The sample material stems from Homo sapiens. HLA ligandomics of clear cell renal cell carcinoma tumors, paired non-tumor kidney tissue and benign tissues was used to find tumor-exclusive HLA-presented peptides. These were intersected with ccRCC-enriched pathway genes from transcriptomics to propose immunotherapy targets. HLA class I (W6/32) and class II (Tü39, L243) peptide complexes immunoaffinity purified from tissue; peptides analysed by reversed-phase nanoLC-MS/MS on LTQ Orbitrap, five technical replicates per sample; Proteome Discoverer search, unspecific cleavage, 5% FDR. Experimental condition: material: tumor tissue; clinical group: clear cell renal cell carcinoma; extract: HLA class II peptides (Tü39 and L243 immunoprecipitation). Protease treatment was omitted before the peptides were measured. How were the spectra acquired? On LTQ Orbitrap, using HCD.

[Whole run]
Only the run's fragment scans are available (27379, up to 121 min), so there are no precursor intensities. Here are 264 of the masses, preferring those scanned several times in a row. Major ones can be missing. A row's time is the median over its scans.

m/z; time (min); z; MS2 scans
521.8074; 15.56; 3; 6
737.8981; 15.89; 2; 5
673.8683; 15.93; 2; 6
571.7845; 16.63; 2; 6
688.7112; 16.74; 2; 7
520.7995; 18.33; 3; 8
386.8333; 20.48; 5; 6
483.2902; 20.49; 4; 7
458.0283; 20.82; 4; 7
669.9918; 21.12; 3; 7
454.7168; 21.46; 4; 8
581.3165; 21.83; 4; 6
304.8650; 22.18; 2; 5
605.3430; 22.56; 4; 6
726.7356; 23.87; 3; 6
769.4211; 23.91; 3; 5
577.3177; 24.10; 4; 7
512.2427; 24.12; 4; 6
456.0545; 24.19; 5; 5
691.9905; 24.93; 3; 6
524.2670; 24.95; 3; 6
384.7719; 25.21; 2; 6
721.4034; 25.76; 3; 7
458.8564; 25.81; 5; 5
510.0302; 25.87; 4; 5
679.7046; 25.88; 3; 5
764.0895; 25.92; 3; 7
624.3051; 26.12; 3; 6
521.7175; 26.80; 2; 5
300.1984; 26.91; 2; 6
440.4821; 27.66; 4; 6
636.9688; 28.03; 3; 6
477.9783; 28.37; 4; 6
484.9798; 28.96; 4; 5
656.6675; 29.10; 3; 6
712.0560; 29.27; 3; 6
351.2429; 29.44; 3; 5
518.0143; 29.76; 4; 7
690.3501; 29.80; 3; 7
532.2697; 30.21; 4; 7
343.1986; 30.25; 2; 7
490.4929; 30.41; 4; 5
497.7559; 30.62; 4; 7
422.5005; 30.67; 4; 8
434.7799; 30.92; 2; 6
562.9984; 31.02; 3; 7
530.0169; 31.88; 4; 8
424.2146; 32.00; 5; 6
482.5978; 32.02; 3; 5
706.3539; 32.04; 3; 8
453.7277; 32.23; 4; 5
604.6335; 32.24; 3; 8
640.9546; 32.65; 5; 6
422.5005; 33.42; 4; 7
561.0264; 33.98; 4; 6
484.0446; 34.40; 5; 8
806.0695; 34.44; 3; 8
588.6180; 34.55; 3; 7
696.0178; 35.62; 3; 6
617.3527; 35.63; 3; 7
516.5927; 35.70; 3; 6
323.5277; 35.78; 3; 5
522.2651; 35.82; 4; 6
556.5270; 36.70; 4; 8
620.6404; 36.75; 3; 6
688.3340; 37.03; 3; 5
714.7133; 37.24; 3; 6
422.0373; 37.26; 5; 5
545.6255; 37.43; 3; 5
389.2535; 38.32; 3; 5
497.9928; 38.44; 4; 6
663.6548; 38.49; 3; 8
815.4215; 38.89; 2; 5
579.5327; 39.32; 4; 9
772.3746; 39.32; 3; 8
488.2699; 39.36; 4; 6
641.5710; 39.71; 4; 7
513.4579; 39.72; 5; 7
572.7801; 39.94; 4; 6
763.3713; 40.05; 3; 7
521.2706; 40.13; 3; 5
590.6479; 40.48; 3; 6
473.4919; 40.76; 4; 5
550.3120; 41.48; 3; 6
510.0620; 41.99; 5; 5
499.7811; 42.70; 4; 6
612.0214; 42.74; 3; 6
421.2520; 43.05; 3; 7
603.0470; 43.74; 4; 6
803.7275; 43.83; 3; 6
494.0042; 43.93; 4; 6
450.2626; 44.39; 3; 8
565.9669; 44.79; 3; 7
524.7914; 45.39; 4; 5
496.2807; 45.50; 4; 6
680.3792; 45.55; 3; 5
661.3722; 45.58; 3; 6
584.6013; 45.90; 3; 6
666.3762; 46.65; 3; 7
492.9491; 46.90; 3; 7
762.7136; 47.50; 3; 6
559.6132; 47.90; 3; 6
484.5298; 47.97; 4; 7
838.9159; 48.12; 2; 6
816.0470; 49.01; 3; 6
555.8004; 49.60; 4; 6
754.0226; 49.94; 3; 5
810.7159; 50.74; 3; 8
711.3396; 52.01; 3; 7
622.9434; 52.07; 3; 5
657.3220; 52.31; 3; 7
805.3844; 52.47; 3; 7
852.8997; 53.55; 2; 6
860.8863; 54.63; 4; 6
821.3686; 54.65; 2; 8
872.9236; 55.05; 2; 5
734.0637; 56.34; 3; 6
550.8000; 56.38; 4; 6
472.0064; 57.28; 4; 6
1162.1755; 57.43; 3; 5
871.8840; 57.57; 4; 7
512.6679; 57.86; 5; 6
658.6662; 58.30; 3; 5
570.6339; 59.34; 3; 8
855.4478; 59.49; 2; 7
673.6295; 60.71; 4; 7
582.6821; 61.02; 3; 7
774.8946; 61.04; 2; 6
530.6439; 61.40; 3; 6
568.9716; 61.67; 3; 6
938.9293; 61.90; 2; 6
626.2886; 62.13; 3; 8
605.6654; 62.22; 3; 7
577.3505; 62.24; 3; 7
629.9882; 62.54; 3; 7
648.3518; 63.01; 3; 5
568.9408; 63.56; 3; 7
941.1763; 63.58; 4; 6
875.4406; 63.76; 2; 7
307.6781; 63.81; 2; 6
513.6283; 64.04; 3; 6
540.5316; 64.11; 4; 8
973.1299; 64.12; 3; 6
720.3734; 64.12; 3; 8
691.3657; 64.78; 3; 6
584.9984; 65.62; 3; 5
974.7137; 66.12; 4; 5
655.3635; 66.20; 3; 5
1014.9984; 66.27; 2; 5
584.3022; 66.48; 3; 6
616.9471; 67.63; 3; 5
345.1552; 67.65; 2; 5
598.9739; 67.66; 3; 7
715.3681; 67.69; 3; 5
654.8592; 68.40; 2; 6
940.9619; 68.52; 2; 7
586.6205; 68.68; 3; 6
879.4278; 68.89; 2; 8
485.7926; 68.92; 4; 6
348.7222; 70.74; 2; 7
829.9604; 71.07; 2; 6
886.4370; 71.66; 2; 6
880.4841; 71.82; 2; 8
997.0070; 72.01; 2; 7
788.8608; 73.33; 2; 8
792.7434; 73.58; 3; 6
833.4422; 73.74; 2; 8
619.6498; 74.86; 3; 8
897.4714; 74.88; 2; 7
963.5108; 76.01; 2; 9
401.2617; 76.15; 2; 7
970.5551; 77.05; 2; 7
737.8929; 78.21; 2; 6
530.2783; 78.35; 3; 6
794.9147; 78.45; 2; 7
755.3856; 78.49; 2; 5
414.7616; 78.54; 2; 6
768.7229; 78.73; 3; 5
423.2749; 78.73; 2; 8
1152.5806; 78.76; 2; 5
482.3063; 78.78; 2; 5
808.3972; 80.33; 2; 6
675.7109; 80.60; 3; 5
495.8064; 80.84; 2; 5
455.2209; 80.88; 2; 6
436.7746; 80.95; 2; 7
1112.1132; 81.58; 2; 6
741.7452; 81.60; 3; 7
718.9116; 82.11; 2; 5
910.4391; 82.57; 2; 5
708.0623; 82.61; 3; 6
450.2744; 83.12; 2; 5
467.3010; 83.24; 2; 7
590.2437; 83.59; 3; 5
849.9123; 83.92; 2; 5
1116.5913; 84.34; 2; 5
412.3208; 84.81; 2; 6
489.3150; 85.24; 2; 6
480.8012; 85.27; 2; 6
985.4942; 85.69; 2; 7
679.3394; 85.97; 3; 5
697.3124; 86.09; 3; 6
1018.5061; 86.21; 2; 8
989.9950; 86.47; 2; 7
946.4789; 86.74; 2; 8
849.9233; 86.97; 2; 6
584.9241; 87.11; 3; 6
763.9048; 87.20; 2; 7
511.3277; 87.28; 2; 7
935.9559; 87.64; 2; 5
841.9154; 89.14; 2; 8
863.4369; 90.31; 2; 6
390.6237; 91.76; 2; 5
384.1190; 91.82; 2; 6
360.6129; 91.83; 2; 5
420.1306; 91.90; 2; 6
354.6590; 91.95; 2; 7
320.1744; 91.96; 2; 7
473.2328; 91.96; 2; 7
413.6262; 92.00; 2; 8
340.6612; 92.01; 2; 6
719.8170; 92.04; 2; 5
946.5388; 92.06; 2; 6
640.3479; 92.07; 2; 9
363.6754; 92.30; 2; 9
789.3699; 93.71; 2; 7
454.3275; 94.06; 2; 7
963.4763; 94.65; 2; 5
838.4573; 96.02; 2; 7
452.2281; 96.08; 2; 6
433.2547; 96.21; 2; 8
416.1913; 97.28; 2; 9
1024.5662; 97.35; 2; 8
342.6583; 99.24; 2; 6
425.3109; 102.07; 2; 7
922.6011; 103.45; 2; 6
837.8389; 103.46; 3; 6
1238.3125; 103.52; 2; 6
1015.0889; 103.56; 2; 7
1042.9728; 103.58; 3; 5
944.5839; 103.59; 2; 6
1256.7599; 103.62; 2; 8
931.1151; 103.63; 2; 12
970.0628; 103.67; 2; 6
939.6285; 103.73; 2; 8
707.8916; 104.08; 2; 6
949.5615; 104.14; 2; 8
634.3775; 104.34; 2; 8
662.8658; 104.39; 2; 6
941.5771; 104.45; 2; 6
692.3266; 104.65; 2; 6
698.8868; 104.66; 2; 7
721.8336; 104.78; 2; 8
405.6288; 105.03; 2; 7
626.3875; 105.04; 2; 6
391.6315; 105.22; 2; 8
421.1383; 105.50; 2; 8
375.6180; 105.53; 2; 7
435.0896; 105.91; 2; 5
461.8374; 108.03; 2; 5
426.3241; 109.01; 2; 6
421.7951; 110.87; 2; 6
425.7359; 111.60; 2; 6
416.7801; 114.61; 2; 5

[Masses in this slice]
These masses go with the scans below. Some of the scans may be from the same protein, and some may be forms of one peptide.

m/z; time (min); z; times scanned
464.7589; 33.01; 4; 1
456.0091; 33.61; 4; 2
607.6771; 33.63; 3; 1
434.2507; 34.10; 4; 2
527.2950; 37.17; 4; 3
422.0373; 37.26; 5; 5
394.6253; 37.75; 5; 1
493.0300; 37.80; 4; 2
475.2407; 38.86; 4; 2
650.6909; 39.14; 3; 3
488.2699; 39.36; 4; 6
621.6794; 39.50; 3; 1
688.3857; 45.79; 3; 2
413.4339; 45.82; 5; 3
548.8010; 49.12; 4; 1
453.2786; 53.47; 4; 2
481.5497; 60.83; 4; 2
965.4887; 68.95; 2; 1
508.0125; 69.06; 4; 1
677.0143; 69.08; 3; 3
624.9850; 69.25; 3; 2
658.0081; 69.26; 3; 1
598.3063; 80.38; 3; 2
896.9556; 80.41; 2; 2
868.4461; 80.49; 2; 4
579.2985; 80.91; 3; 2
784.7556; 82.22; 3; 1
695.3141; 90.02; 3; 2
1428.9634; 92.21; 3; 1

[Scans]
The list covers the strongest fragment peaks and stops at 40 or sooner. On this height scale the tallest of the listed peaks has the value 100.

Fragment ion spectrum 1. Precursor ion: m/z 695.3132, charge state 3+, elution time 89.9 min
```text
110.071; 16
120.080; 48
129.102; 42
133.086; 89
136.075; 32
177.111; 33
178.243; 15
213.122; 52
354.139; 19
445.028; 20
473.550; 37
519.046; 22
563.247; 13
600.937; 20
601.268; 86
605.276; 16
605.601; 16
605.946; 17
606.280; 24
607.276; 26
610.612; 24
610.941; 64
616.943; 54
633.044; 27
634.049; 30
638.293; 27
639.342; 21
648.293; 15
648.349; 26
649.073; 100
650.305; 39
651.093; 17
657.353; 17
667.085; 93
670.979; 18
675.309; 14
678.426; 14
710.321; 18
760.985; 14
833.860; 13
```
Assigned peaks: no ion series assigned
Top hit: not identified

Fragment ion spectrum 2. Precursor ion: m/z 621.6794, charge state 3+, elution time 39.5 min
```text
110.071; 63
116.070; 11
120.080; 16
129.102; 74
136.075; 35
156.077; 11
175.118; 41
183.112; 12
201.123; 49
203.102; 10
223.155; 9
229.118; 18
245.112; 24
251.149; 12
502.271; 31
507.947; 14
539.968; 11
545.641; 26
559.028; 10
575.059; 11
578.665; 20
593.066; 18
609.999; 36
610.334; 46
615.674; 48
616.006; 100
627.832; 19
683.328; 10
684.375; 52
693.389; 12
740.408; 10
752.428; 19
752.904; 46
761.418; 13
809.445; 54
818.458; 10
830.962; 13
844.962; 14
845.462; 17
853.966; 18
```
Assigned peaks: 110.071 Imm-H | 136.075 Imm-Y | 175.118 y1 | 201.123 a2 | 223.155 internal LH-CO | 229.118 b2 | 251.149 internal LH | 507.947 y11(3+) | 545.641 y12(3+) | 578.665 y13(3+) | 615.674 p-H2O(3+) | 616.006 p-NH3(3+) | 627.832 y9-NH3(2+) | 683.328 y5 | 684.375 y10-NH3(2+) | 752.904 y11-NH3(2+) | 761.418 y11(2+) | 809.445 b12(2+) | 844.962 b13(2+) | 845.462 b13(2+)+i
Top hit: EVLHLLRYRNWHAR 0.90
Source protein: Calsyntenin-1 (CLSTN1, O94985)

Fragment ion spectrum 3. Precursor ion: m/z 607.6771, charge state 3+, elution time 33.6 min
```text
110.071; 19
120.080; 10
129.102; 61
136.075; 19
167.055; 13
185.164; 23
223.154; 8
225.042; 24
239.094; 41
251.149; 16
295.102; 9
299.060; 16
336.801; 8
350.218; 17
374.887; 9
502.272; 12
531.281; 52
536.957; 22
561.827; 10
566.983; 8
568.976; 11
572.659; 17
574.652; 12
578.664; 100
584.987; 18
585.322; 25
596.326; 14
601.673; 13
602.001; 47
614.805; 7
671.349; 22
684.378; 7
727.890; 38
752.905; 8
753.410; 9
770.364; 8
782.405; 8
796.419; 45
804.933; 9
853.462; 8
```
Assigned peaks: 110.071 Imm-H | 136.075 Imm-Y | 185.164 a2 | 350.218 b3 | 536.957 y12(3+) | 574.652 y13(3+) | 601.673 p-H2O(3+) | 602.001 p-NH3(3+) | 614.805 y9-NH3(2+) | 671.349 y10-NH3(2+) | 727.890 y11-NH3(2+) | 770.364 y6 | 796.419 y12-NH3(2+) | 804.933 y12(2+)
Top hit: VLHLLRYRNWHARS 0.60
Source protein: Calsyntenin-1 (CLSTN1, O94985), if the peptide is right

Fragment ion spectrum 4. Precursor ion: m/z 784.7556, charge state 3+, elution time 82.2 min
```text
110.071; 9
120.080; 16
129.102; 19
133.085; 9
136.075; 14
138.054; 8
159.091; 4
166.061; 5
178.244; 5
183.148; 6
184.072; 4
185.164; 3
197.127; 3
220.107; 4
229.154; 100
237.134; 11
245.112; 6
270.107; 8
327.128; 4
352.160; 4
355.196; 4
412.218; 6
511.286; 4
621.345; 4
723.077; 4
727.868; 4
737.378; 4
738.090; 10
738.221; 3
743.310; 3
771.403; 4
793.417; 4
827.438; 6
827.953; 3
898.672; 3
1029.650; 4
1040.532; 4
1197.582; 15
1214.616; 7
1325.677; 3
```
Assigned peaks: 110.071 Imm-H | 120.080 Imm-F | 159.091 Imm-W | 229.154 y2 | 237.134 b2 | 270.107 internal GPD | 327.128 internal GPDG | 352.160 b3 | 621.345 b5 | 727.868 b11-H2O(2+) | 793.417 b12(2+) | 1197.582 b9 | 1325.677 b10
Top hit: VHDIRWNFEKFLVGPDGIPI 0.90
Source protein: Glutathione peroxidase 3 (GPX3, P22352)

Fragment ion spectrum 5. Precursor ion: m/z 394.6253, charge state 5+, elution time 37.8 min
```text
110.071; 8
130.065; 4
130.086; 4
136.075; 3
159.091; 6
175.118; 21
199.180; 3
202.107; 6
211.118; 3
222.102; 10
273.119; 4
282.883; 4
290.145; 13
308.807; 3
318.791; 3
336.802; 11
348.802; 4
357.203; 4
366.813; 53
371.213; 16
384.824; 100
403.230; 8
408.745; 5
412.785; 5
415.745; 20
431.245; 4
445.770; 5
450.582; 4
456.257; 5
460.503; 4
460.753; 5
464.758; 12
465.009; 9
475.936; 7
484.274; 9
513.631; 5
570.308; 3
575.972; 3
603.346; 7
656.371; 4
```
Assigned peaks: 110.071 Imm-H | 136.075 Imm-Y | 159.091 Imm-W | 175.118 y1 | 199.180 a2 | 273.119 y2-NH3 | 290.145 y2 | 403.230 y3 | 408.745 b6(2+) | 415.745 y7(2+) | 456.257 b10(3+) | 484.274 y8(2+) | 570.308 b8(2+) | 603.346 y5
Top hit: LLRYRNWHARSLLDR 0.99
Source protein: Calsyntenin-1 (CLSTN1, O94985)

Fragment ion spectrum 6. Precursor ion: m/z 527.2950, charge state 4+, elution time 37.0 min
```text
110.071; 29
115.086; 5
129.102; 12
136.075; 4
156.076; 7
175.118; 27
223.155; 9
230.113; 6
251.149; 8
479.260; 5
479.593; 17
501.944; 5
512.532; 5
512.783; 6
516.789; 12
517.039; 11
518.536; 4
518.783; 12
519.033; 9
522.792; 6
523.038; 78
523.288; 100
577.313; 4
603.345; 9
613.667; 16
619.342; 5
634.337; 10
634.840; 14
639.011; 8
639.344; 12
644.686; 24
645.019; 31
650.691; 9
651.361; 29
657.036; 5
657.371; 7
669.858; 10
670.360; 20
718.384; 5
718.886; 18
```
Against scan 5, this peptide measures about 137.06 Da heavier. The peaks in common include scan 5's y1 and y5. Shifted by that mass, divided by the ion's charge: that scan's b10(3+) to 501.944 (b11(3+) here).
Assigned peaks: 110.071 Imm-H | 136.075 Imm-Y | 175.118 y1 | 223.155 a2 | 251.149 b2 | 501.944 b11(3+) | 522.792 p-H2O(4+) | 523.038 p-NH3(4+) | 523.288 p-NH3(4+)+i | 577.313 y9(2+) | 603.345 y5 | 619.342 y14(3+) | 634.337 y10(2+) | 634.840 y10(2+)+i | 644.686 b15(3+) | 645.019 b15(3+)+i | 657.036 y15(3+) | 657.371 y15(3+)+i
Top hit: HLLRYRNWHARSLLDR 0.90
Source protein: Calsyntenin-1 (CLSTN1, O94985)

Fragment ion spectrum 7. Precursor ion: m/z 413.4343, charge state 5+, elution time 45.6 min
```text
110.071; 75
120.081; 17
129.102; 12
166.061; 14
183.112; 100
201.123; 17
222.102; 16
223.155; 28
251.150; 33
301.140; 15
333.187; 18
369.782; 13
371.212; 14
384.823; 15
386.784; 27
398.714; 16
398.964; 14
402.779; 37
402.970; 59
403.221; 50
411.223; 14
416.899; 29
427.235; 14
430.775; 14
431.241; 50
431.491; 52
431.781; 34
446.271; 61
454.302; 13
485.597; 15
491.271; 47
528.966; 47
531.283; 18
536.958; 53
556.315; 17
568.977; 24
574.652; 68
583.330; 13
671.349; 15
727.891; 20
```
Assigned peaks: 110.071 Imm-H | 201.123 a2 | 446.271 y4 | 491.271 y11(3+) | 528.966 y12(3+) | 574.652 y13(3+) | 583.330 y5 | 671.349 y10-NH3(2+) | 727.891 y11-NH3(2+)
Top hit: EVLHLLRYRNWHARSL 0.90
Source protein: Calsyntenin-1 (CLSTN1, O94985)

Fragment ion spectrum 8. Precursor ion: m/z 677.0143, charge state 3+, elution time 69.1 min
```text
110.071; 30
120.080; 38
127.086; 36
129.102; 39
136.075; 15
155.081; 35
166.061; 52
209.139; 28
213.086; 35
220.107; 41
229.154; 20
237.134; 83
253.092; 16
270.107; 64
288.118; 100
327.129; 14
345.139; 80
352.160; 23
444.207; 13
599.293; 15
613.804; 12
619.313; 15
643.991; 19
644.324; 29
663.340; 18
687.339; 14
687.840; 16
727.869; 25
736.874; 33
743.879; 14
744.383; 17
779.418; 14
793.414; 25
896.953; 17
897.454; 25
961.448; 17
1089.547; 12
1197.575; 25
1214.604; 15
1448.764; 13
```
Against scan 4, the neutral mass is about 323.22 Da lighter. The peaks in common include scan 4's b2, b3, b9 and b12(2+).
Assigned peaks: 110.071 Imm-H | 120.080 Imm-F | 127.086 internal GP-CO | 155.081 internal GP | 209.139 a2 | 213.086 internal PD | 237.134 b2 | 253.092 internal HD | 270.107 y3-H2O | 288.118 y3 | 327.129 y4-H2O | 345.139 y4 | 352.160 b3 | 444.207 y5 | 599.293 b9(2+) | 643.991 y16(3+) | 644.324 y16(3+)+i | 663.340 b10(2+) | 727.869 b11-H2O(2+) | 736.874 b11(2+) | 793.414 b12(2+) | 896.953 y15(2+) | 897.454 y15(2+)+i | 1197.575 b9
Top hit: VHDIRWNFEKFLVGPDG 0.99
Source protein: Glutathione peroxidase 3 (GPX3, P22352) (or a close relative)

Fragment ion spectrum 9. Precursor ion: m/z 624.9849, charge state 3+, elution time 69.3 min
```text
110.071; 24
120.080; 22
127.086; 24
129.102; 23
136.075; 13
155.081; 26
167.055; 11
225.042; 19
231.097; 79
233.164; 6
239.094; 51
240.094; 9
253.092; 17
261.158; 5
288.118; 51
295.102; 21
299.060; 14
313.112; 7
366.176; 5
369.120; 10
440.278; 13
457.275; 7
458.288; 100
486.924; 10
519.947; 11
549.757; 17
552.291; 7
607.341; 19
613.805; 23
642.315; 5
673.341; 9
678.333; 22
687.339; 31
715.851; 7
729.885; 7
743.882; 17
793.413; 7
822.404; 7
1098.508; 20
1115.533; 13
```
Assigned peaks: 110.071 Imm-H | 120.080 Imm-F | 127.086 internal GP-CO | 155.081 internal GP | 231.097 y2 | 233.164 internal FL-CO | 253.092 b2 | 261.158 internal FL | 288.118 y3 | 366.176 b3 | 549.757 b8(2+) | 613.805 b9(2+) | 678.333 b10-H2O(2+) | 687.339 b10(2+) | 743.882 b11(2+) | 793.413 b12(2+) | 822.404 b6 | 1098.508 b8
Top hit: HDIRWNFEKFLVGPD 0.99
Source protein: Glutathione peroxidase 3 (GPX3, P22352) (or a close relative)

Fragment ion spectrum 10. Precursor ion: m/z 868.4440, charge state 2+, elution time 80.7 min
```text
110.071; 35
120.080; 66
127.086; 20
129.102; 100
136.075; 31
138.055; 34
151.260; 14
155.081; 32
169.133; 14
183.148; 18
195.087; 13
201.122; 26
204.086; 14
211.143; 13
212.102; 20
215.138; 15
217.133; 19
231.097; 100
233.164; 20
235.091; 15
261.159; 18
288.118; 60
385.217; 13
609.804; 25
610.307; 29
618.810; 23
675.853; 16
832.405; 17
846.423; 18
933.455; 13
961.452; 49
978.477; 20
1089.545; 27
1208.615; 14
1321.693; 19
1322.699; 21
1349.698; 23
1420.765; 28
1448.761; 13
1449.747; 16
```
Compared with scan 9, this peptide measures about 137.06 Da lighter. Shared peaks include that scan's y2 and y3. Moved by the same mass, divided by the ion's charge: that scan's b8 to 961.452 (b7 here), b10(2+) to 618.810 (b9(2+) here).
Assigned peaks: 120.080 Imm-F | 127.086 internal GP-CO | 155.081 internal GP | 201.122 a2 | 231.097 y2 | 233.164 internal FL-CO | 261.159 internal FL | 288.118 y3 | 385.217 b3 | 609.804 b9-H2O(2+) | 610.307 b9-H2O(2+)+i | 618.810 b9(2+) | 832.405 b6 | 933.455 a7 | 961.452 b7 | 1089.545 b8 | 1321.693 a10 | 1322.699 a10+i | 1349.698 b10 | 1420.765 a11 | 1448.761 b11
Top hit: DIRWNFEKFLVGPD 0.99
Source protein: Glutathione peroxidase 3 (GPX3, P22352) (or a close relative)

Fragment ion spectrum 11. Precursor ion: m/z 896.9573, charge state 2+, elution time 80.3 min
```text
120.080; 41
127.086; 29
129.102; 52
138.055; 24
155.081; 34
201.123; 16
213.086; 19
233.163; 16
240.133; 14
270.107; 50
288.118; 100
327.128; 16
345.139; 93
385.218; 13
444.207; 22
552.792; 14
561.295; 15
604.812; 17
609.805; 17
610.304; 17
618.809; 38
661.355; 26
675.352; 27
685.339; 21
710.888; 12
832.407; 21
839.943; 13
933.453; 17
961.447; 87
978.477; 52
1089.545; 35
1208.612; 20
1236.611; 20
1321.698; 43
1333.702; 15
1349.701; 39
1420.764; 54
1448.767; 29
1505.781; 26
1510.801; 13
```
Compared with scan 10, the neutral mass is about 57.03 Da heavier. The peaks in common include that scan's b3, b6, b7, b8, b9(2+), b10 and b11. Shifted by that mass: that scan's y2 to 288.118 (y3 here), y3 to 345.139 (y4 here).
Assigned peaks: 120.080 Imm-F | 127.086 internal GP-CO | 155.081 internal GP | 201.123 a2 | 213.086 internal PD | 270.107 y3-H2O | 288.118 y3 | 327.128 y4-H2O | 345.139 y4 | 385.218 b3 | 444.207 y5 | 609.805 b9-H2O(2+) | 610.304 b9-H2O(2+)+i | 618.809 b9(2+) | 675.352 b10(2+) | 685.339 b5 | 832.407 b6 | 933.453 a7 | 961.447 b7 | 1089.545 b8 | 1208.612 a9 | 1236.611 b9 | 1321.698 a10 | 1349.701 b10 | 1420.764 a11 | 1448.767 b11 | 1505.781 b12
Top hit: DIRWNFEKFLVGPDG 0.99
Source protein: Glutathione peroxidase 3 (GPX3, P22352) (or a close relative)

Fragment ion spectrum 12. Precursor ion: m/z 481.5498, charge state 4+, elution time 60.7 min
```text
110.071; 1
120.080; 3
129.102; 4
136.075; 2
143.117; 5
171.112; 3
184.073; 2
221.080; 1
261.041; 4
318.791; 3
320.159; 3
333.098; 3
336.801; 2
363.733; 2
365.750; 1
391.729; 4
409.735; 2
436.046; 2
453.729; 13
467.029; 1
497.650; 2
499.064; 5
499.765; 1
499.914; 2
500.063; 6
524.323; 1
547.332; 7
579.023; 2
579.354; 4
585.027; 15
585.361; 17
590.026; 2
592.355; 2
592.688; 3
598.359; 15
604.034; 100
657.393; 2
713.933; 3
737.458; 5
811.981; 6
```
Assigned peaks: 120.080 Imm-F | 143.117 a2 | 171.112 b2 | 320.159 y3 | 547.332 y15(3+) | 585.027 y16(3+) | 585.361 y16(3+)+i | 604.034 y17(3+) | 657.393 y12(2+) | 713.933 y13(2+) | 811.981 y15-NH3(2+)
Top hit: IGLGRIGQAIARRLKPFG 0.90
Source protein: Glyoxylate reductase/hydroxypyruvate reductase (GRHPR, Q9UBQ7)

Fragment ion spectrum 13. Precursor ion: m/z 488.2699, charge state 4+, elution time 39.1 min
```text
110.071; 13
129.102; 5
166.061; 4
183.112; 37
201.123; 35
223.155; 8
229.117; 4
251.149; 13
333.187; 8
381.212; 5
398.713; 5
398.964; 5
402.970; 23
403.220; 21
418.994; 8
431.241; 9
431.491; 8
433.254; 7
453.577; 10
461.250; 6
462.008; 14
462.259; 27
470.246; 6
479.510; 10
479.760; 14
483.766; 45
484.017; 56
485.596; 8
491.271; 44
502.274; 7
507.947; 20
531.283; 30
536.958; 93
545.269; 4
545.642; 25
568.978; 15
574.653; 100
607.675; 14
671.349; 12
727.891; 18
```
Relative to scan 2, the neutral mass is about 87.03 Da heavier. Recurring here: scan 2's b2. Moved by the same mass, divided by the ion's charge: scan 2's y11(3+) to 536.958 (y12(3+) here), y12(3+) to 574.653 (y13(3+) here), y13(3+) to 607.675 (y14(3+) here).
Assigned peaks: 110.071 Imm-H | 201.123 a2 | 223.155 internal LH-CO | 229.117 b2 | 251.149 internal LH | 333.187 y3 | 402.970 y12(4+) | 403.220 y12(4+)+i | 431.241 y13(4+) | 431.491 y13(4+)+i | 433.254 internal LRY | 453.577 y10(3+) | 461.250 b4-H2O | 470.246 y4 | 483.766 p-H2O(4+) | 484.017 p-NH3(4+) | 491.271 y11(3+) | 536.958 y12(3+) | 545.269 y8(2+) | 574.653 y13(3+) | 607.675 y14(3+) | 671.349 y10-NH3(2+) | 727.891 y11-NH3(2+)
Top hit: EVLHLLRYRNWHARS 0.99
Source protein: Calsyntenin-1 (CLSTN1, O94985)

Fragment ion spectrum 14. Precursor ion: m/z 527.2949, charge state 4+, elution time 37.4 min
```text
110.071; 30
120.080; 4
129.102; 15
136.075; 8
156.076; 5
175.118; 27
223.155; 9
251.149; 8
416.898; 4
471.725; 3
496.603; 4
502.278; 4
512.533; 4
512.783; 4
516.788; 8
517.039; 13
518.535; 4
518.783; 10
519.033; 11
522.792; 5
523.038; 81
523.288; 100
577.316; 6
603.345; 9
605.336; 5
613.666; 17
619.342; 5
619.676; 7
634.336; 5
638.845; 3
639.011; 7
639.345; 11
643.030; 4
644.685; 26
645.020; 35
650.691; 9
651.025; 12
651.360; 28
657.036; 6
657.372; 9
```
Same precursor as scan 6 and at about the same time. Shared peaks include scan 6's b2, b15(3+), y1, y5, y9(2+), y10(2+), y14(3+) and y15(3+).
Assigned peaks: 110.071 Imm-H | 136.075 Imm-Y | 175.118 y1 | 223.155 a2 | 251.149 b2 | 522.792 p-H2O(4+) | 523.038 p-NH3(4+) | 523.288 p-NH3(4+)+i | 577.316 y9(2+) | 603.345 y5 | 619.342 y14(3+) | 619.676 y14(3+)+i | 634.336 y10(2+) | 638.845 b9(2+) | 644.685 b15(3+) | 645.020 b15(3+)+i | 657.036 y15(3+) | 657.372 y15(3+)+i
Top hit: HLLRYRNWHARSLLDR 0.90
Source protein: Calsyntenin-1 (CLSTN1, O94985)

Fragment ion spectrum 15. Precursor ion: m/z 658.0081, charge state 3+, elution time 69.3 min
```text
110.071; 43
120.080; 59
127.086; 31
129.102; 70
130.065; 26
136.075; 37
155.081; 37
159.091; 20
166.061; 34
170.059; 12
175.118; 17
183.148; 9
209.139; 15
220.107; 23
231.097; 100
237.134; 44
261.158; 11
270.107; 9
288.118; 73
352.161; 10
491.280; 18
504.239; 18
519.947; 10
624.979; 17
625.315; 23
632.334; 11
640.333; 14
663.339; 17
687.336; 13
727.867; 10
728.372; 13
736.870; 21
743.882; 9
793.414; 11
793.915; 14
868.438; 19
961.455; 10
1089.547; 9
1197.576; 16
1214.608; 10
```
Against scan 8, this peptide measures about 57.02 Da lighter. The peaks in common include scan 8's b2, b3, b9, b10(2+), b11(2+) and b12(2+). Moved by the same mass, divided by the ion's charge: that scan's y3 to 231.097 (y2 here), y4 to 288.118 (y3 here), y15(2+) to 868.438 (y14(2+) here), y16(3+) to 624.979 (y15(3+) here).
Assigned peaks: 110.071 Imm-H | 120.080 Imm-F | 127.086 internal GP-CO | 155.081 internal GP | 159.091 Imm-W | 209.139 a2 | 231.097 y2 | 237.134 b2 | 261.158 internal FL | 270.107 y3-H2O | 288.118 y3 | 352.161 b3 | 624.979 y15(3+) | 625.315 y15(3+)+i | 663.339 b10(2+) | 727.867 b11-H2O(2+) | 728.372 b11-H2O(2+)+i | 736.870 b11(2+) | 793.414 b12(2+) | 793.915 b12(2+)+i | 868.438 y14(2+) | 1197.576 b9
Top hit: VHDIRWNFEKFLVGPD 0.99
Source protein: Glutathione peroxidase 3 (GPX3, P22352) (or a close relative)

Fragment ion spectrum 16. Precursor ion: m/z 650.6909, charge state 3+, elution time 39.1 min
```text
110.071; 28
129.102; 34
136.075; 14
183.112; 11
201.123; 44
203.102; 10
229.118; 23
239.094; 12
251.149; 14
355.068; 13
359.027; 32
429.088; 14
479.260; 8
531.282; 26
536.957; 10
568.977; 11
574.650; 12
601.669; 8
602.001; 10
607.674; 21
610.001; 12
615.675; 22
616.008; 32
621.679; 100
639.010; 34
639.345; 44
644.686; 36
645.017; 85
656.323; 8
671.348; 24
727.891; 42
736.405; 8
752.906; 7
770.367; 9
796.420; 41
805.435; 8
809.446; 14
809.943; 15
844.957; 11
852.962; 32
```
The same neutral mass as scan 13, in a different charge state and at about the same time. Shared peaks include scan 13's b2, y12(3+), y13(3+) and y14(3+).
Assigned peaks: 110.071 Imm-H | 136.075 Imm-Y | 201.123 a2 | 229.118 b2 | 251.149 internal LH | 479.260 b4 | 536.957 y12(3+) | 574.650 y13(3+) | 607.674 y14(3+) | 644.686 p-H2O(3+) | 645.017 p-NH3(3+) | 656.323 y5 | 671.348 y10-NH3(2+) | 727.891 y11-NH3(2+) | 736.405 y11(2+) | 770.367 y6 | 796.420 y12-NH3(2+) | 809.446 b12(2+) | 809.943 b12(2+)+i | 844.957 b13(2+) | 852.962 y13-NH3(2+)
Top hit: EVLHLLRYRNWHARS 0.90
Source protein: Calsyntenin-1 (CLSTN1, O94985)

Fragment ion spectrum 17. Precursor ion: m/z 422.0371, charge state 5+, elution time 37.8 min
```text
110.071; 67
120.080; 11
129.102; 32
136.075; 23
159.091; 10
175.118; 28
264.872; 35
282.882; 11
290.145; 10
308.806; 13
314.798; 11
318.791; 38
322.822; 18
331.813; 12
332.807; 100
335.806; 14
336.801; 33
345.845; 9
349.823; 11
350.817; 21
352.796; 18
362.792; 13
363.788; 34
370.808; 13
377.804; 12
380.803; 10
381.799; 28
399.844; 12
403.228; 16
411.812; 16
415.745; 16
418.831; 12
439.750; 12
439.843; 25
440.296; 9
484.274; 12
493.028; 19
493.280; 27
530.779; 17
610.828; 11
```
Against scan 5, this peptide measures about 137.06 Da heavier. The peaks in common include that scan's y1, y2, y3, y7(2+) and y8(2+).
Assigned peaks: 110.071 Imm-H | 136.075 Imm-Y | 159.091 Imm-W | 175.118 y1 | 290.145 y2 | 403.228 y3 | 415.745 y7(2+) | 484.274 y8(2+)
Top hit: HLLRYRNWHARSLLDR 0.90
Source protein: Calsyntenin-1 (CLSTN1, O94985)

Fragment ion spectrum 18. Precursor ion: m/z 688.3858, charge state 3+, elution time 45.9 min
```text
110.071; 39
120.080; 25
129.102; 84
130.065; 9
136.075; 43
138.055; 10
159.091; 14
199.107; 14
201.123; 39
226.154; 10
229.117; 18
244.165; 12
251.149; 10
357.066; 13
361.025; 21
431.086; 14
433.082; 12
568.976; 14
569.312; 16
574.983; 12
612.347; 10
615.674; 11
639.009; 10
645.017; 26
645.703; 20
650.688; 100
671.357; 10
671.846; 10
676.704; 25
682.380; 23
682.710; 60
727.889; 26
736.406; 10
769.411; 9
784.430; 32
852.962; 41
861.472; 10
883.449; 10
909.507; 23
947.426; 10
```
Against scan 16, the neutral mass is about 113.08 Da heavier. Shared peaks include scan 16's b2. Shifted by that mass, divided by the ion's charge: scan 16's y5 to 769.411 (y6 here), y6 to 883.449 (y7 here), y13(3+) to 612.347 (y14(3+) here).
Assigned peaks: 110.071 Imm-H | 136.075 Imm-Y | 159.091 Imm-W | 201.123 a2 | 229.117 b2 | 251.149 internal LH | 612.347 y14(3+) | 682.380 p-H2O(3+) | 682.710 p-NH3(3+) | 727.889 y11-NH3(2+) | 736.406 y11(2+) | 769.411 y6 | 784.430 y12-NH3(2+) | 852.962 y13-NH3(2+) | 861.472 y13(2+) | 883.449 y7 | 909.507 y14-NH3(2+)
Top hit: EVLHLLRYRNWHARSL 0.90
Source protein: Calsyntenin-1 (CLSTN1, O94985)

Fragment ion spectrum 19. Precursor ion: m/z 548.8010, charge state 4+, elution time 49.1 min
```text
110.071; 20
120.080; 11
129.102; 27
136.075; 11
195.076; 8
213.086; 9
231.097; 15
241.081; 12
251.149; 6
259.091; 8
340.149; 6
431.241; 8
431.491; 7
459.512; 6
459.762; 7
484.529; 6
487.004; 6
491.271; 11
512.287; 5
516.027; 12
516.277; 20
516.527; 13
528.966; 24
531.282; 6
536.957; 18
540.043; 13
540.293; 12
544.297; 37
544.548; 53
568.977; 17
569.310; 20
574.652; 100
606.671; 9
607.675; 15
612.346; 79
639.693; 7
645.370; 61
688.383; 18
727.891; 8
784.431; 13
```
Relative to scan 7, this peptide measures about 129.04 Da heavier. Shared peaks include scan 7's y11(3+), y12(3+) and y13(3+).
Assigned peaks: 110.071 Imm-H | 136.075 Imm-Y | 231.097 a2 | 241.081 b2-H2O | 251.149 internal LH | 259.091 b2 | 340.149 b3-H2O | 459.512 y14(4+) | 459.762 y14(4+)+i | 491.271 y11(3+) | 528.966 y12(3+) | 544.297 p-H2O(4+) | 544.548 p-NH3(4+) | 574.652 y13(3+) | 612.346 y14(3+) | 645.370 y15(3+) | 688.383 y16(3+) | 727.891 y11-NH3(2+) | 784.431 y12-NH3(2+)
Top hit: EEVLHLLRYRNWHARSL 0.90
Source protein: Calsyntenin-1 (CLSTN1, O94985)

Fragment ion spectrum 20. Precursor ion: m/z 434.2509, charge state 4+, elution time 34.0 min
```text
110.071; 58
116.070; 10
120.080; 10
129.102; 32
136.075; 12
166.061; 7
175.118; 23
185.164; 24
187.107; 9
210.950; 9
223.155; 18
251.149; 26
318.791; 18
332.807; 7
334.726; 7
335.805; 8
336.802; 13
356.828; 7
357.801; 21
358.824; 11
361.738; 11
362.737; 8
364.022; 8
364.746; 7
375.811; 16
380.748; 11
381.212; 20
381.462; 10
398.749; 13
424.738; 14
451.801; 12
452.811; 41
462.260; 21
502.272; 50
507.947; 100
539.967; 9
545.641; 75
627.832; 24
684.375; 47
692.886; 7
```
Against scan 2, this peptide measures about 129.04 Da lighter. The peaks in common include that scan's y1, y11(3+) and y12(3+).
Assigned peaks: 110.071 Imm-H | 136.075 Imm-Y | 175.118 y1 | 185.164 a2 | 223.155 internal LH-CO | 251.149 internal LH | 381.212 y11(4+) | 381.462 y11(4+)+i | 462.260 y10(3+) | 507.947 y11(3+) | 545.641 y12(3+) | 627.832 y9-NH3(2+) | 684.375 y10-NH3(2+) | 692.886 y10(2+)
Top hit: VLHLLRYRNWHAR 0.90
Source protein: Calsyntenin-1 (CLSTN1, O94985)

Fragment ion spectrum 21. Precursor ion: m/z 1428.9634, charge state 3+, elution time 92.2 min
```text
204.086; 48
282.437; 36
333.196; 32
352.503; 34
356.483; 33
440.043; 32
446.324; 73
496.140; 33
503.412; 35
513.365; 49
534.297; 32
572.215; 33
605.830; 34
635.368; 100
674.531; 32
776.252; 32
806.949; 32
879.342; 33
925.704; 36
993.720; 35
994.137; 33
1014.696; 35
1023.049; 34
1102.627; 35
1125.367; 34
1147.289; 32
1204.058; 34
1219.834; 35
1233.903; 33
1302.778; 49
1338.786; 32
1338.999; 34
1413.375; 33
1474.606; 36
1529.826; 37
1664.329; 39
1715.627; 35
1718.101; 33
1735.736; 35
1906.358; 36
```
Assigned peaks: no ion series assigned
Top hit: no confident match

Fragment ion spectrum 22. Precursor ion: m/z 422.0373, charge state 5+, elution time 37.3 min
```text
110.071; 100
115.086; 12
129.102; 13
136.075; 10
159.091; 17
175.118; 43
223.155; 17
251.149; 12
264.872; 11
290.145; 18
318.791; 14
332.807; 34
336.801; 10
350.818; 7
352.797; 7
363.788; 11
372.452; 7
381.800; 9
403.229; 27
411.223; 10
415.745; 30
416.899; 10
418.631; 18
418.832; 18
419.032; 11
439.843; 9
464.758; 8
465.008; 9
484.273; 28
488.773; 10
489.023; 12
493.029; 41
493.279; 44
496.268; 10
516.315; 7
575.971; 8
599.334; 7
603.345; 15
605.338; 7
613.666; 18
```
The same neutral mass as scan 14, at another charge and at about the same time. Recurring here: scan 14's b2, y1 and y5.
Assigned peaks: 110.071 Imm-H | 136.075 Imm-Y | 159.091 Imm-W | 175.118 y1 | 223.155 a2 | 251.149 b2 | 290.145 y2 | 403.229 y3 | 415.745 y7(2+) | 418.631 p-NH3(5+) | 418.832 p-NH3(5+)+i | 419.032 p-NH3(5+)+2i | 484.273 y8(2+) | 516.315 y4 | 603.345 y5
Top hit: HLLRYRNWHARSLLDR 0.99
Source protein: Calsyntenin-1 (CLSTN1, O94985)

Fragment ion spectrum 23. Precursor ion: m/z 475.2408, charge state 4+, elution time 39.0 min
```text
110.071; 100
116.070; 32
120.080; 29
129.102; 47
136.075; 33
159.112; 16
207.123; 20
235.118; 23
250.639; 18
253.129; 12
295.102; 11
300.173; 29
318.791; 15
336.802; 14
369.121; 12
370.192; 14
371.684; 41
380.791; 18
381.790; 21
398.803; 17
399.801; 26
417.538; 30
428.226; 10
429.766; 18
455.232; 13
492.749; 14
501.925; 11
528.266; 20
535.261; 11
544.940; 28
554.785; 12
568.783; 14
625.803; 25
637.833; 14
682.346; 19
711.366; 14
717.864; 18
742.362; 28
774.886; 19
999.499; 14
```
Assigned peaks: 110.071 Imm-H | 116.070 y1 | 120.080 Imm-F | 235.118 y2-H2O | 253.129 y2 | 371.684 b6(2+) | 417.538 b11(3+) | 428.226 b7(2+) | 455.232 b12(3+) | 528.266 b4 | 535.261 y5 | 568.783 b10(2+) | 625.803 b11(2+) | 682.346 b12(2+) | 717.864 b13(2+) | 742.362 b6 | 774.886 b14(2+) | 999.499 b9
Top hit: HRSFVDLSGHNLANPHP 0.99
Source protein: Calsyntenin-1 (CLSTN1, O94985)

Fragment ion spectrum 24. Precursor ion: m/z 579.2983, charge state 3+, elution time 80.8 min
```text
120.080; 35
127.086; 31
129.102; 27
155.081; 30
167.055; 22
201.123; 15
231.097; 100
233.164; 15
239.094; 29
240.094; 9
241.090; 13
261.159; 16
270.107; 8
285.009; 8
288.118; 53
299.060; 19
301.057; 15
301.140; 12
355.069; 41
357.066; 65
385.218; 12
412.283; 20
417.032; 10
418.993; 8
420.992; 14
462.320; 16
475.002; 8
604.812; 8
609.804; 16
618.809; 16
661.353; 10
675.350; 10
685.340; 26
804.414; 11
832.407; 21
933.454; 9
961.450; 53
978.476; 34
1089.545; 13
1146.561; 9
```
Same neutral mass as scan 10, in a different charge state and at about the same time. Shared peaks include scan 10's b3, b6, b7, b8, b9(2+), y2 and y3.
Assigned peaks: 120.080 Imm-F | 127.086 internal GP-CO | 155.081 internal GP | 201.123 a2 | 231.097 y2 | 233.164 internal FL-CO | 261.159 internal FL | 270.107 y3-H2O | 288.118 y3 | 385.218 b3 | 609.804 b9-H2O(2+) | 618.809 b9(2+) | 675.350 b10(2+) | 685.340 b5 | 804.414 a6 | 832.407 b6 | 933.454 a7 | 961.450 b7 | 1089.545 b8
Top hit: DIRWNFEKFLVGPD 0.99
Source protein: Glutathione peroxidase 3 (GPX3, P22352) (or a close relative)

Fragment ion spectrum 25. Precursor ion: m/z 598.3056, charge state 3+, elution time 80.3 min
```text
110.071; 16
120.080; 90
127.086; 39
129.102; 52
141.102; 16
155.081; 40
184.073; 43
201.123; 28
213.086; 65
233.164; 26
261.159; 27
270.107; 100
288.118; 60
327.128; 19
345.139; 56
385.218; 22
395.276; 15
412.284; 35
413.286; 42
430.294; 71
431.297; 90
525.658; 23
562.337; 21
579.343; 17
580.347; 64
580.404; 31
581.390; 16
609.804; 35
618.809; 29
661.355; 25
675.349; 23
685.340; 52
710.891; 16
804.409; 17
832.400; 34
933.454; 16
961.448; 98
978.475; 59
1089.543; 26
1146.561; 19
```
The same neutral mass as scan 11, at another charge and at about the same time. Shared peaks include scan 11's b5, b6, b7, b8, b9(2+), b10(2+), y3 and y4.
Assigned peaks: 120.080 Imm-F | 127.086 internal GP-CO | 155.081 internal GP | 201.123 a2 | 213.086 internal PD | 233.164 internal FL-CO | 261.159 internal FL | 270.107 y3-H2O | 288.118 y3 | 327.128 y4-H2O | 345.139 y4 | 385.218 b3 | 609.804 b9-H2O(2+) | 618.809 b9(2+) | 675.349 b10(2+) | 685.340 b5 | 804.409 a6 | 832.400 b6 | 933.454 a7 | 961.448 b7 | 1089.543 b8
Top hit: DIRWNFEKFLVGPDG 0.99
Source protein: Glutathione peroxidase 3 (GPX3, P22352) (or a close relative)

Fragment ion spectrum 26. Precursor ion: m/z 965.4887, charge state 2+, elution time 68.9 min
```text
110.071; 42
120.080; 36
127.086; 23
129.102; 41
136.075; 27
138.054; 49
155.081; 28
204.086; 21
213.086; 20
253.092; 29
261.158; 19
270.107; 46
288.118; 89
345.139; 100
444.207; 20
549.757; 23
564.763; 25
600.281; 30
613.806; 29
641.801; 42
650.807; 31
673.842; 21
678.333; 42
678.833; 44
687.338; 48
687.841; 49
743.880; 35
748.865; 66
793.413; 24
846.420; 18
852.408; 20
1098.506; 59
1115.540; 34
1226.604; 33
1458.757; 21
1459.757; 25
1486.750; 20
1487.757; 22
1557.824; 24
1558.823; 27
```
Relative to scan 9, this peptide measures about 57.03 Da heavier. Recurring here: that scan's b2, b8, b8(2+), b9(2+), b10(2+), b11(2+) and b12(2+). Shifted by that mass: that scan's y3 to 345.139 (y4 here).
Assigned peaks: 110.071 Imm-H | 120.080 Imm-F | 127.086 internal GP-CO | 155.081 internal GP | 213.086 internal PD | 253.092 b2 | 261.158 internal FL | 270.107 y3-H2O | 288.118 y3 | 345.139 y4 | 444.207 y5 | 549.757 b8(2+) | 613.806 b9(2+) | 678.333 b10-H2O(2+) | 678.833 b10-H2O(2+)+i | 687.338 b10(2+) | 687.841 b10(2+)+i | 743.880 b11(2+) | 793.413 b12(2+) | 1098.506 b8 | 1226.604 b9 | 1458.757 a11 | 1459.757 a11+i | 1486.750 b11 | 1487.757 b11+i
Top hit: HDIRWNFEKFLVGPDG 0.90
Source protein: Glutathione peroxidase 3 (GPX3, P22352) (or a close relative)

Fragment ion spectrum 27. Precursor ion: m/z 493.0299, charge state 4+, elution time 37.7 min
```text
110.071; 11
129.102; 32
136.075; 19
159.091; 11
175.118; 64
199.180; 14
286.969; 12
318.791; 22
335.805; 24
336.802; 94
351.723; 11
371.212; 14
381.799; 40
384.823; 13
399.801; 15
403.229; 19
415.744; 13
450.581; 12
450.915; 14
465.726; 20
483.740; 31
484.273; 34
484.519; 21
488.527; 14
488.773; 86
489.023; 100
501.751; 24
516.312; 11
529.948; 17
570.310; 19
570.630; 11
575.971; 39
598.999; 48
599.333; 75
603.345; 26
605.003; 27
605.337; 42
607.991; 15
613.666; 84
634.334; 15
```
Same neutral mass as scan 5, in a different charge state and at about the same time. Shared peaks include scan 5's b8(2+), y1, y3, y5, y7(2+) and y8(2+).
Assigned peaks: 110.071 Imm-H | 136.075 Imm-Y | 159.091 Imm-W | 175.118 y1 | 199.180 a2 | 351.723 b5(2+) | 403.229 y3 | 415.744 y7(2+) | 484.273 y8(2+) | 488.527 p-H2O(4+) | 488.773 p-NH3(4+) | 489.023 p-NH3(4+)+i | 516.312 y4 | 570.310 b8(2+) | 598.999 b14(3+) | 599.333 b14(3+)+i | 603.345 y5 | 634.334 y10(2+)
Top hit: LLRYRNWHARSLLDR 0.99
Source protein: Calsyntenin-1 (CLSTN1, O94985)

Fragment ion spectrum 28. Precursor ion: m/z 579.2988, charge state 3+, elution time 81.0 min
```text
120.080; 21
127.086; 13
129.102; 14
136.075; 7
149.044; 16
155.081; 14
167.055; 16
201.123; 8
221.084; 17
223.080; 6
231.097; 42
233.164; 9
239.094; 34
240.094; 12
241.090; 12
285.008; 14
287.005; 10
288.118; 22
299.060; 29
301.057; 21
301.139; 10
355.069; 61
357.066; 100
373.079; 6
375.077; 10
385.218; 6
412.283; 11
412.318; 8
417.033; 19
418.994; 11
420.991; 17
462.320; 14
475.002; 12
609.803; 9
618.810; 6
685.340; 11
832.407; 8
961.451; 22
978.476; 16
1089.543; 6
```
Same neutral mass as scan 10, at another charge and at about the same time. Recurring here: scan 10's b3, b6, b7, b8, b9(2+), y2 and y3.
Assigned peaks: 120.080 Imm-F | 201.123 a2 | 231.097 y2 | 288.118 y3 | 385.218 b3 | 609.803 b9-H2O(2+) | 618.810 b9(2+) | 685.340 b5 | 832.407 b6 | 961.451 b7 | 1089.543 b8
Top hit: DIRWNFEKFLVGPD 0.99
Source protein: Glutathione peroxidase 3 (GPX3, P22352) (or a close relative)

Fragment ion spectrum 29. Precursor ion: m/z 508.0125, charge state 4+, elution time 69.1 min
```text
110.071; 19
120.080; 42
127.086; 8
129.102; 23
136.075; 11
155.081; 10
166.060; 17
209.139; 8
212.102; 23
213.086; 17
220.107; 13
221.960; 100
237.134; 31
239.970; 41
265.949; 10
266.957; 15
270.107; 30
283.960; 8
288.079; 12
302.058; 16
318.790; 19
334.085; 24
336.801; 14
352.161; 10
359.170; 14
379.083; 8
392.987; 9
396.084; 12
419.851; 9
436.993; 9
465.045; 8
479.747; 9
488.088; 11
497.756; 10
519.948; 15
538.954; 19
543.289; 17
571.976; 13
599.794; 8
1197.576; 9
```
The same neutral mass as scan 8, in a different charge state and at about the same time. Recurring here: that scan's b2, b3 and b9.
Assigned peaks: 110.071 Imm-H | 120.080 Imm-F | 209.139 a2 | 237.134 b2 | 270.107 y3-H2O | 352.161 b3 | 1197.576 b9
Top hit: VHDIRWNFEKFLVGPDG 0.60
Source protein: Glutathione peroxidase 3 (GPX3, P22352) (or a close relative), if the peptide is right

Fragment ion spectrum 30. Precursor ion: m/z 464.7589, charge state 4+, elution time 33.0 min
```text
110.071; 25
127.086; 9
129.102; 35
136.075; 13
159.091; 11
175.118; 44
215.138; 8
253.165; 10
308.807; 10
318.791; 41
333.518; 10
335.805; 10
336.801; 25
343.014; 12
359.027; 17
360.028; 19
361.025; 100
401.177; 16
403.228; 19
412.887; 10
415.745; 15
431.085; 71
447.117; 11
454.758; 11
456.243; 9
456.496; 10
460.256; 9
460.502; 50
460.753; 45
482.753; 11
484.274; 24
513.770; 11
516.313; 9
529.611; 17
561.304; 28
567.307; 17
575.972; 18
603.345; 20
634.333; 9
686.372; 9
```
Against scan 5, this peptide measures about 113.08 Da lighter. Shared peaks include that scan's y1, y3, y5, y7(2+) and y8(2+). Moved by the same mass, divided by the ion's charge: that scan's b8(2+) to 513.770 (b7(2+) here).
Assigned peaks: 110.071 Imm-H | 127.086 b2-NH3(2+) | 136.075 Imm-Y | 159.091 Imm-W | 175.118 y1 | 253.165 b2-NH3 | 403.228 y3 | 415.745 y7(2+) | 460.256 p-H2O(4+) | 460.502 p-NH3(4+) | 460.753 p-NH3(4+)+i | 484.274 y8(2+) | 513.770 b7(2+) | 516.313 y4 | 529.611 y12(3+) | 561.304 b13(3+) | 603.345 y5 | 634.333 y10(2+) | 686.372 b5-NH3
Top hit: LRYRNWHARSLLDR 0.99
Source protein: Calsyntenin-1 (CLSTN1, O94985)

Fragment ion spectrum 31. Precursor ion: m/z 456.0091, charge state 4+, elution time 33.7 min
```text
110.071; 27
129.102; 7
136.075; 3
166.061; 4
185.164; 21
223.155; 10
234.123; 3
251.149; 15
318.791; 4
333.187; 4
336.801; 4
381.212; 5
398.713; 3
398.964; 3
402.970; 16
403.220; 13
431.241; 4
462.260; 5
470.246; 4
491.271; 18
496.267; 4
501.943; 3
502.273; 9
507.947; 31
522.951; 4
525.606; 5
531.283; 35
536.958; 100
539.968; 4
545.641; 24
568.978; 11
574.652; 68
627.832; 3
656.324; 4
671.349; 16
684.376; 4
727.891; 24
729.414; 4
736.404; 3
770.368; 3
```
Against scan 20, the neutral mass is about 87.03 Da heavier. Shifted by that mass, divided by the ion's charge: scan 20's y10(2+) to 736.404 (y11(2+) here), y10(3+) to 491.271 (y11(3+) here), y11(3+) to 536.958 (y12(3+) here), y11(4+) to 402.970 (y12(4+) here), y12(3+) to 574.652 (y13(3+) here).
Assigned peaks: 110.071 Imm-H | 136.075 Imm-Y | 185.164 a2 | 223.155 internal LH-CO | 251.149 internal LH | 333.187 y3 | 402.970 y12(4+) | 403.220 y12(4+)+i | 431.241 y13(4+) | 470.246 y4 | 491.271 y11(3+) | 536.958 y12(3+) | 574.652 y13(3+) | 656.324 y5 | 671.349 y10-NH3(2+) | 727.891 y11-NH3(2+) | 736.404 y11(2+) | 770.368 y6
Top hit: VLHLLRYRNWHARS 0.99
Source protein: Calsyntenin-1 (CLSTN1, O94985)

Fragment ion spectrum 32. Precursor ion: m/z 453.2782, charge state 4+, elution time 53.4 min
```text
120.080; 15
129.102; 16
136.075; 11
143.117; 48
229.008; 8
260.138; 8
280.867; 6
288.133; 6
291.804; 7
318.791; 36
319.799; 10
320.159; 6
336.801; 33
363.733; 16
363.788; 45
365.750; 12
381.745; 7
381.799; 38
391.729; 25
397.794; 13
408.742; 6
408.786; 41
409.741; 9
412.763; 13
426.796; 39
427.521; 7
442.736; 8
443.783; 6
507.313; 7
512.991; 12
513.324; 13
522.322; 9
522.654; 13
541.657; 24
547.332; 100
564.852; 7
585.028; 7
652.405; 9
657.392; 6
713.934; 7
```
Against scan 12, this peptide measures about 113.09 Da lighter. The peaks in common include scan 12's y3, y12(2+), y13(2+) and y16(3+).
Assigned peaks: 120.080 Imm-F | 143.117 a2 | 320.159 y3 | 547.332 b11(2+) | 564.852 y10(2+) | 585.028 y16(3+) | 657.392 y12(2+) | 713.934 y13(2+)
Top hit: GLGRIGQAIARRLKPFG 0.90
Source protein: Glyoxylate reductase/hydroxypyruvate reductase (GRHPR, Q9UBQ7)

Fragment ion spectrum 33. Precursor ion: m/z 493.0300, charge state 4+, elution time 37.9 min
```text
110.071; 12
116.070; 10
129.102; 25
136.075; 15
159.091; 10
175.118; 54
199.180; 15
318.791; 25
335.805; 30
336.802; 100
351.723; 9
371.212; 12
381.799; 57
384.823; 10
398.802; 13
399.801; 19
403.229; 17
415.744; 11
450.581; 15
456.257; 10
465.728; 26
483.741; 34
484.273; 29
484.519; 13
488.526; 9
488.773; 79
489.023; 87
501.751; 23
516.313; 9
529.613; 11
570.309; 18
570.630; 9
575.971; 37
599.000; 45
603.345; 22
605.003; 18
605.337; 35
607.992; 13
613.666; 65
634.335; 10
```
The same precursor as scan 27 and at about the same time. Shared peaks include scan 27's b14(3+), y1, y3, y4, y5, y7(2+), y8(2+) and y10(2+).
Assigned peaks: 110.071 Imm-H | 136.075 Imm-Y | 159.091 Imm-W | 175.118 y1 | 199.180 a2 | 351.723 b5(2+) | 403.229 y3 | 415.744 y7(2+) | 456.257 b10(3+) | 484.273 y8(2+) | 488.526 p-H2O(4+) | 488.773 p-NH3(4+) | 489.023 p-NH3(4+)+i | 516.313 y4 | 529.613 y12(3+) | 570.309 b8(2+) | 599.000 b14(3+) | 603.345 y5 | 634.335 y10(2+)
Top hit: LLRYRNWHARSLLDR 0.99
Source protein: Calsyntenin-1 (CLSTN1, O94985)

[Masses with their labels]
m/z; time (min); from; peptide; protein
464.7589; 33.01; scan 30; LRYRNWHARSLLDR; CLSTN1
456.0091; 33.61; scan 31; VLHLLRYRNWHARS; CLSTN1
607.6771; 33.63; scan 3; VLHLLRYRNWHARS (uncertain); CLSTN1, if the peptide is right
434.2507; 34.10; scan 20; VLHLLRYRNWHAR; CLSTN1
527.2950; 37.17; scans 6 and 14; HLLRYRNWHARSLLDR; CLSTN1
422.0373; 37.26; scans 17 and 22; HLLRYRNWHARSLLDR; CLSTN1
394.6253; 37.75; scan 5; LLRYRNWHARSLLDR; CLSTN1
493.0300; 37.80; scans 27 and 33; LLRYRNWHARSLLDR; CLSTN1
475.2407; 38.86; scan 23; HRSFVDLSGHNLANPHP; CLSTN1
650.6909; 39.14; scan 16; EVLHLLRYRNWHARS; CLSTN1
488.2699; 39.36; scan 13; EVLHLLRYRNWHARS; CLSTN1
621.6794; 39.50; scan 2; EVLHLLRYRNWHAR; CLSTN1
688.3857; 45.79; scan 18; EVLHLLRYRNWHARSL; CLSTN1
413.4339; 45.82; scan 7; EVLHLLRYRNWHARSL; CLSTN1
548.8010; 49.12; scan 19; EEVLHLLRYRNWHARSL; CLSTN1
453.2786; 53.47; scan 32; GLGRIGQAIARRLKPFG; GRHPR
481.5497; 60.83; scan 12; IGLGRIGQAIARRLKPFG; GRHPR
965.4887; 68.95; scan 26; HDIRWNFEKFLVGPDG; GPX3 (or a close relative)
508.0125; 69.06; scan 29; VHDIRWNFEKFLVGPDG (uncertain); GPX3 (or a close relative), if the peptide is right
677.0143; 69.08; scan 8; VHDIRWNFEKFLVGPDG; GPX3 (or a close relative)
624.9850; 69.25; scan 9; HDIRWNFEKFLVGPD; GPX3 (or a close relative)
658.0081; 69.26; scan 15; VHDIRWNFEKFLVGPD; GPX3 (or a close relative)
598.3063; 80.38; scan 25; DIRWNFEKFLVGPDG; GPX3 (or a close relative)
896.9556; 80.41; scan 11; DIRWNFEKFLVGPDG; GPX3 (or a close relative)
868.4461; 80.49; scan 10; DIRWNFEKFLVGPD; GPX3 (or a close relative)
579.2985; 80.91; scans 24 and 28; DIRWNFEKFLVGPD; GPX3 (or a close relative)
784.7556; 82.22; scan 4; VHDIRWNFEKFLVGPDGIPI; GPX3
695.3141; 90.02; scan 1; no label; -
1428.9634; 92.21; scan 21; no label; -

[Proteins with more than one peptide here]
- Scans 2, 5, 6, 7, 13, 14, 16, 17, 18, 19, 20, 22, 23, 27, 30, 31 and 33: 10 peptides of Calsyntenin-1 (CLSTN1, O94985). These scans cover residues 769-788 and 836-852 of its 981 residues. Scan 3 may belong here too.
- Scans 4, 8, 9, 10, 11, 15, 24, 25, 26 and 28: 7 peptides of Glutathione peroxidase 3 (GPX3, P22352). These scans cover residues 176-195 of its 226 residues. 6 of the peptides could also come from a close relative. Scan 29 may belong here too.
- Scans 12 and 32: 2 peptides of Glyoxylate reductase/hydroxypyruvate reductase (GRHPR, Q9UBQ7). These scans cover residues 159-176 of its 328 residues.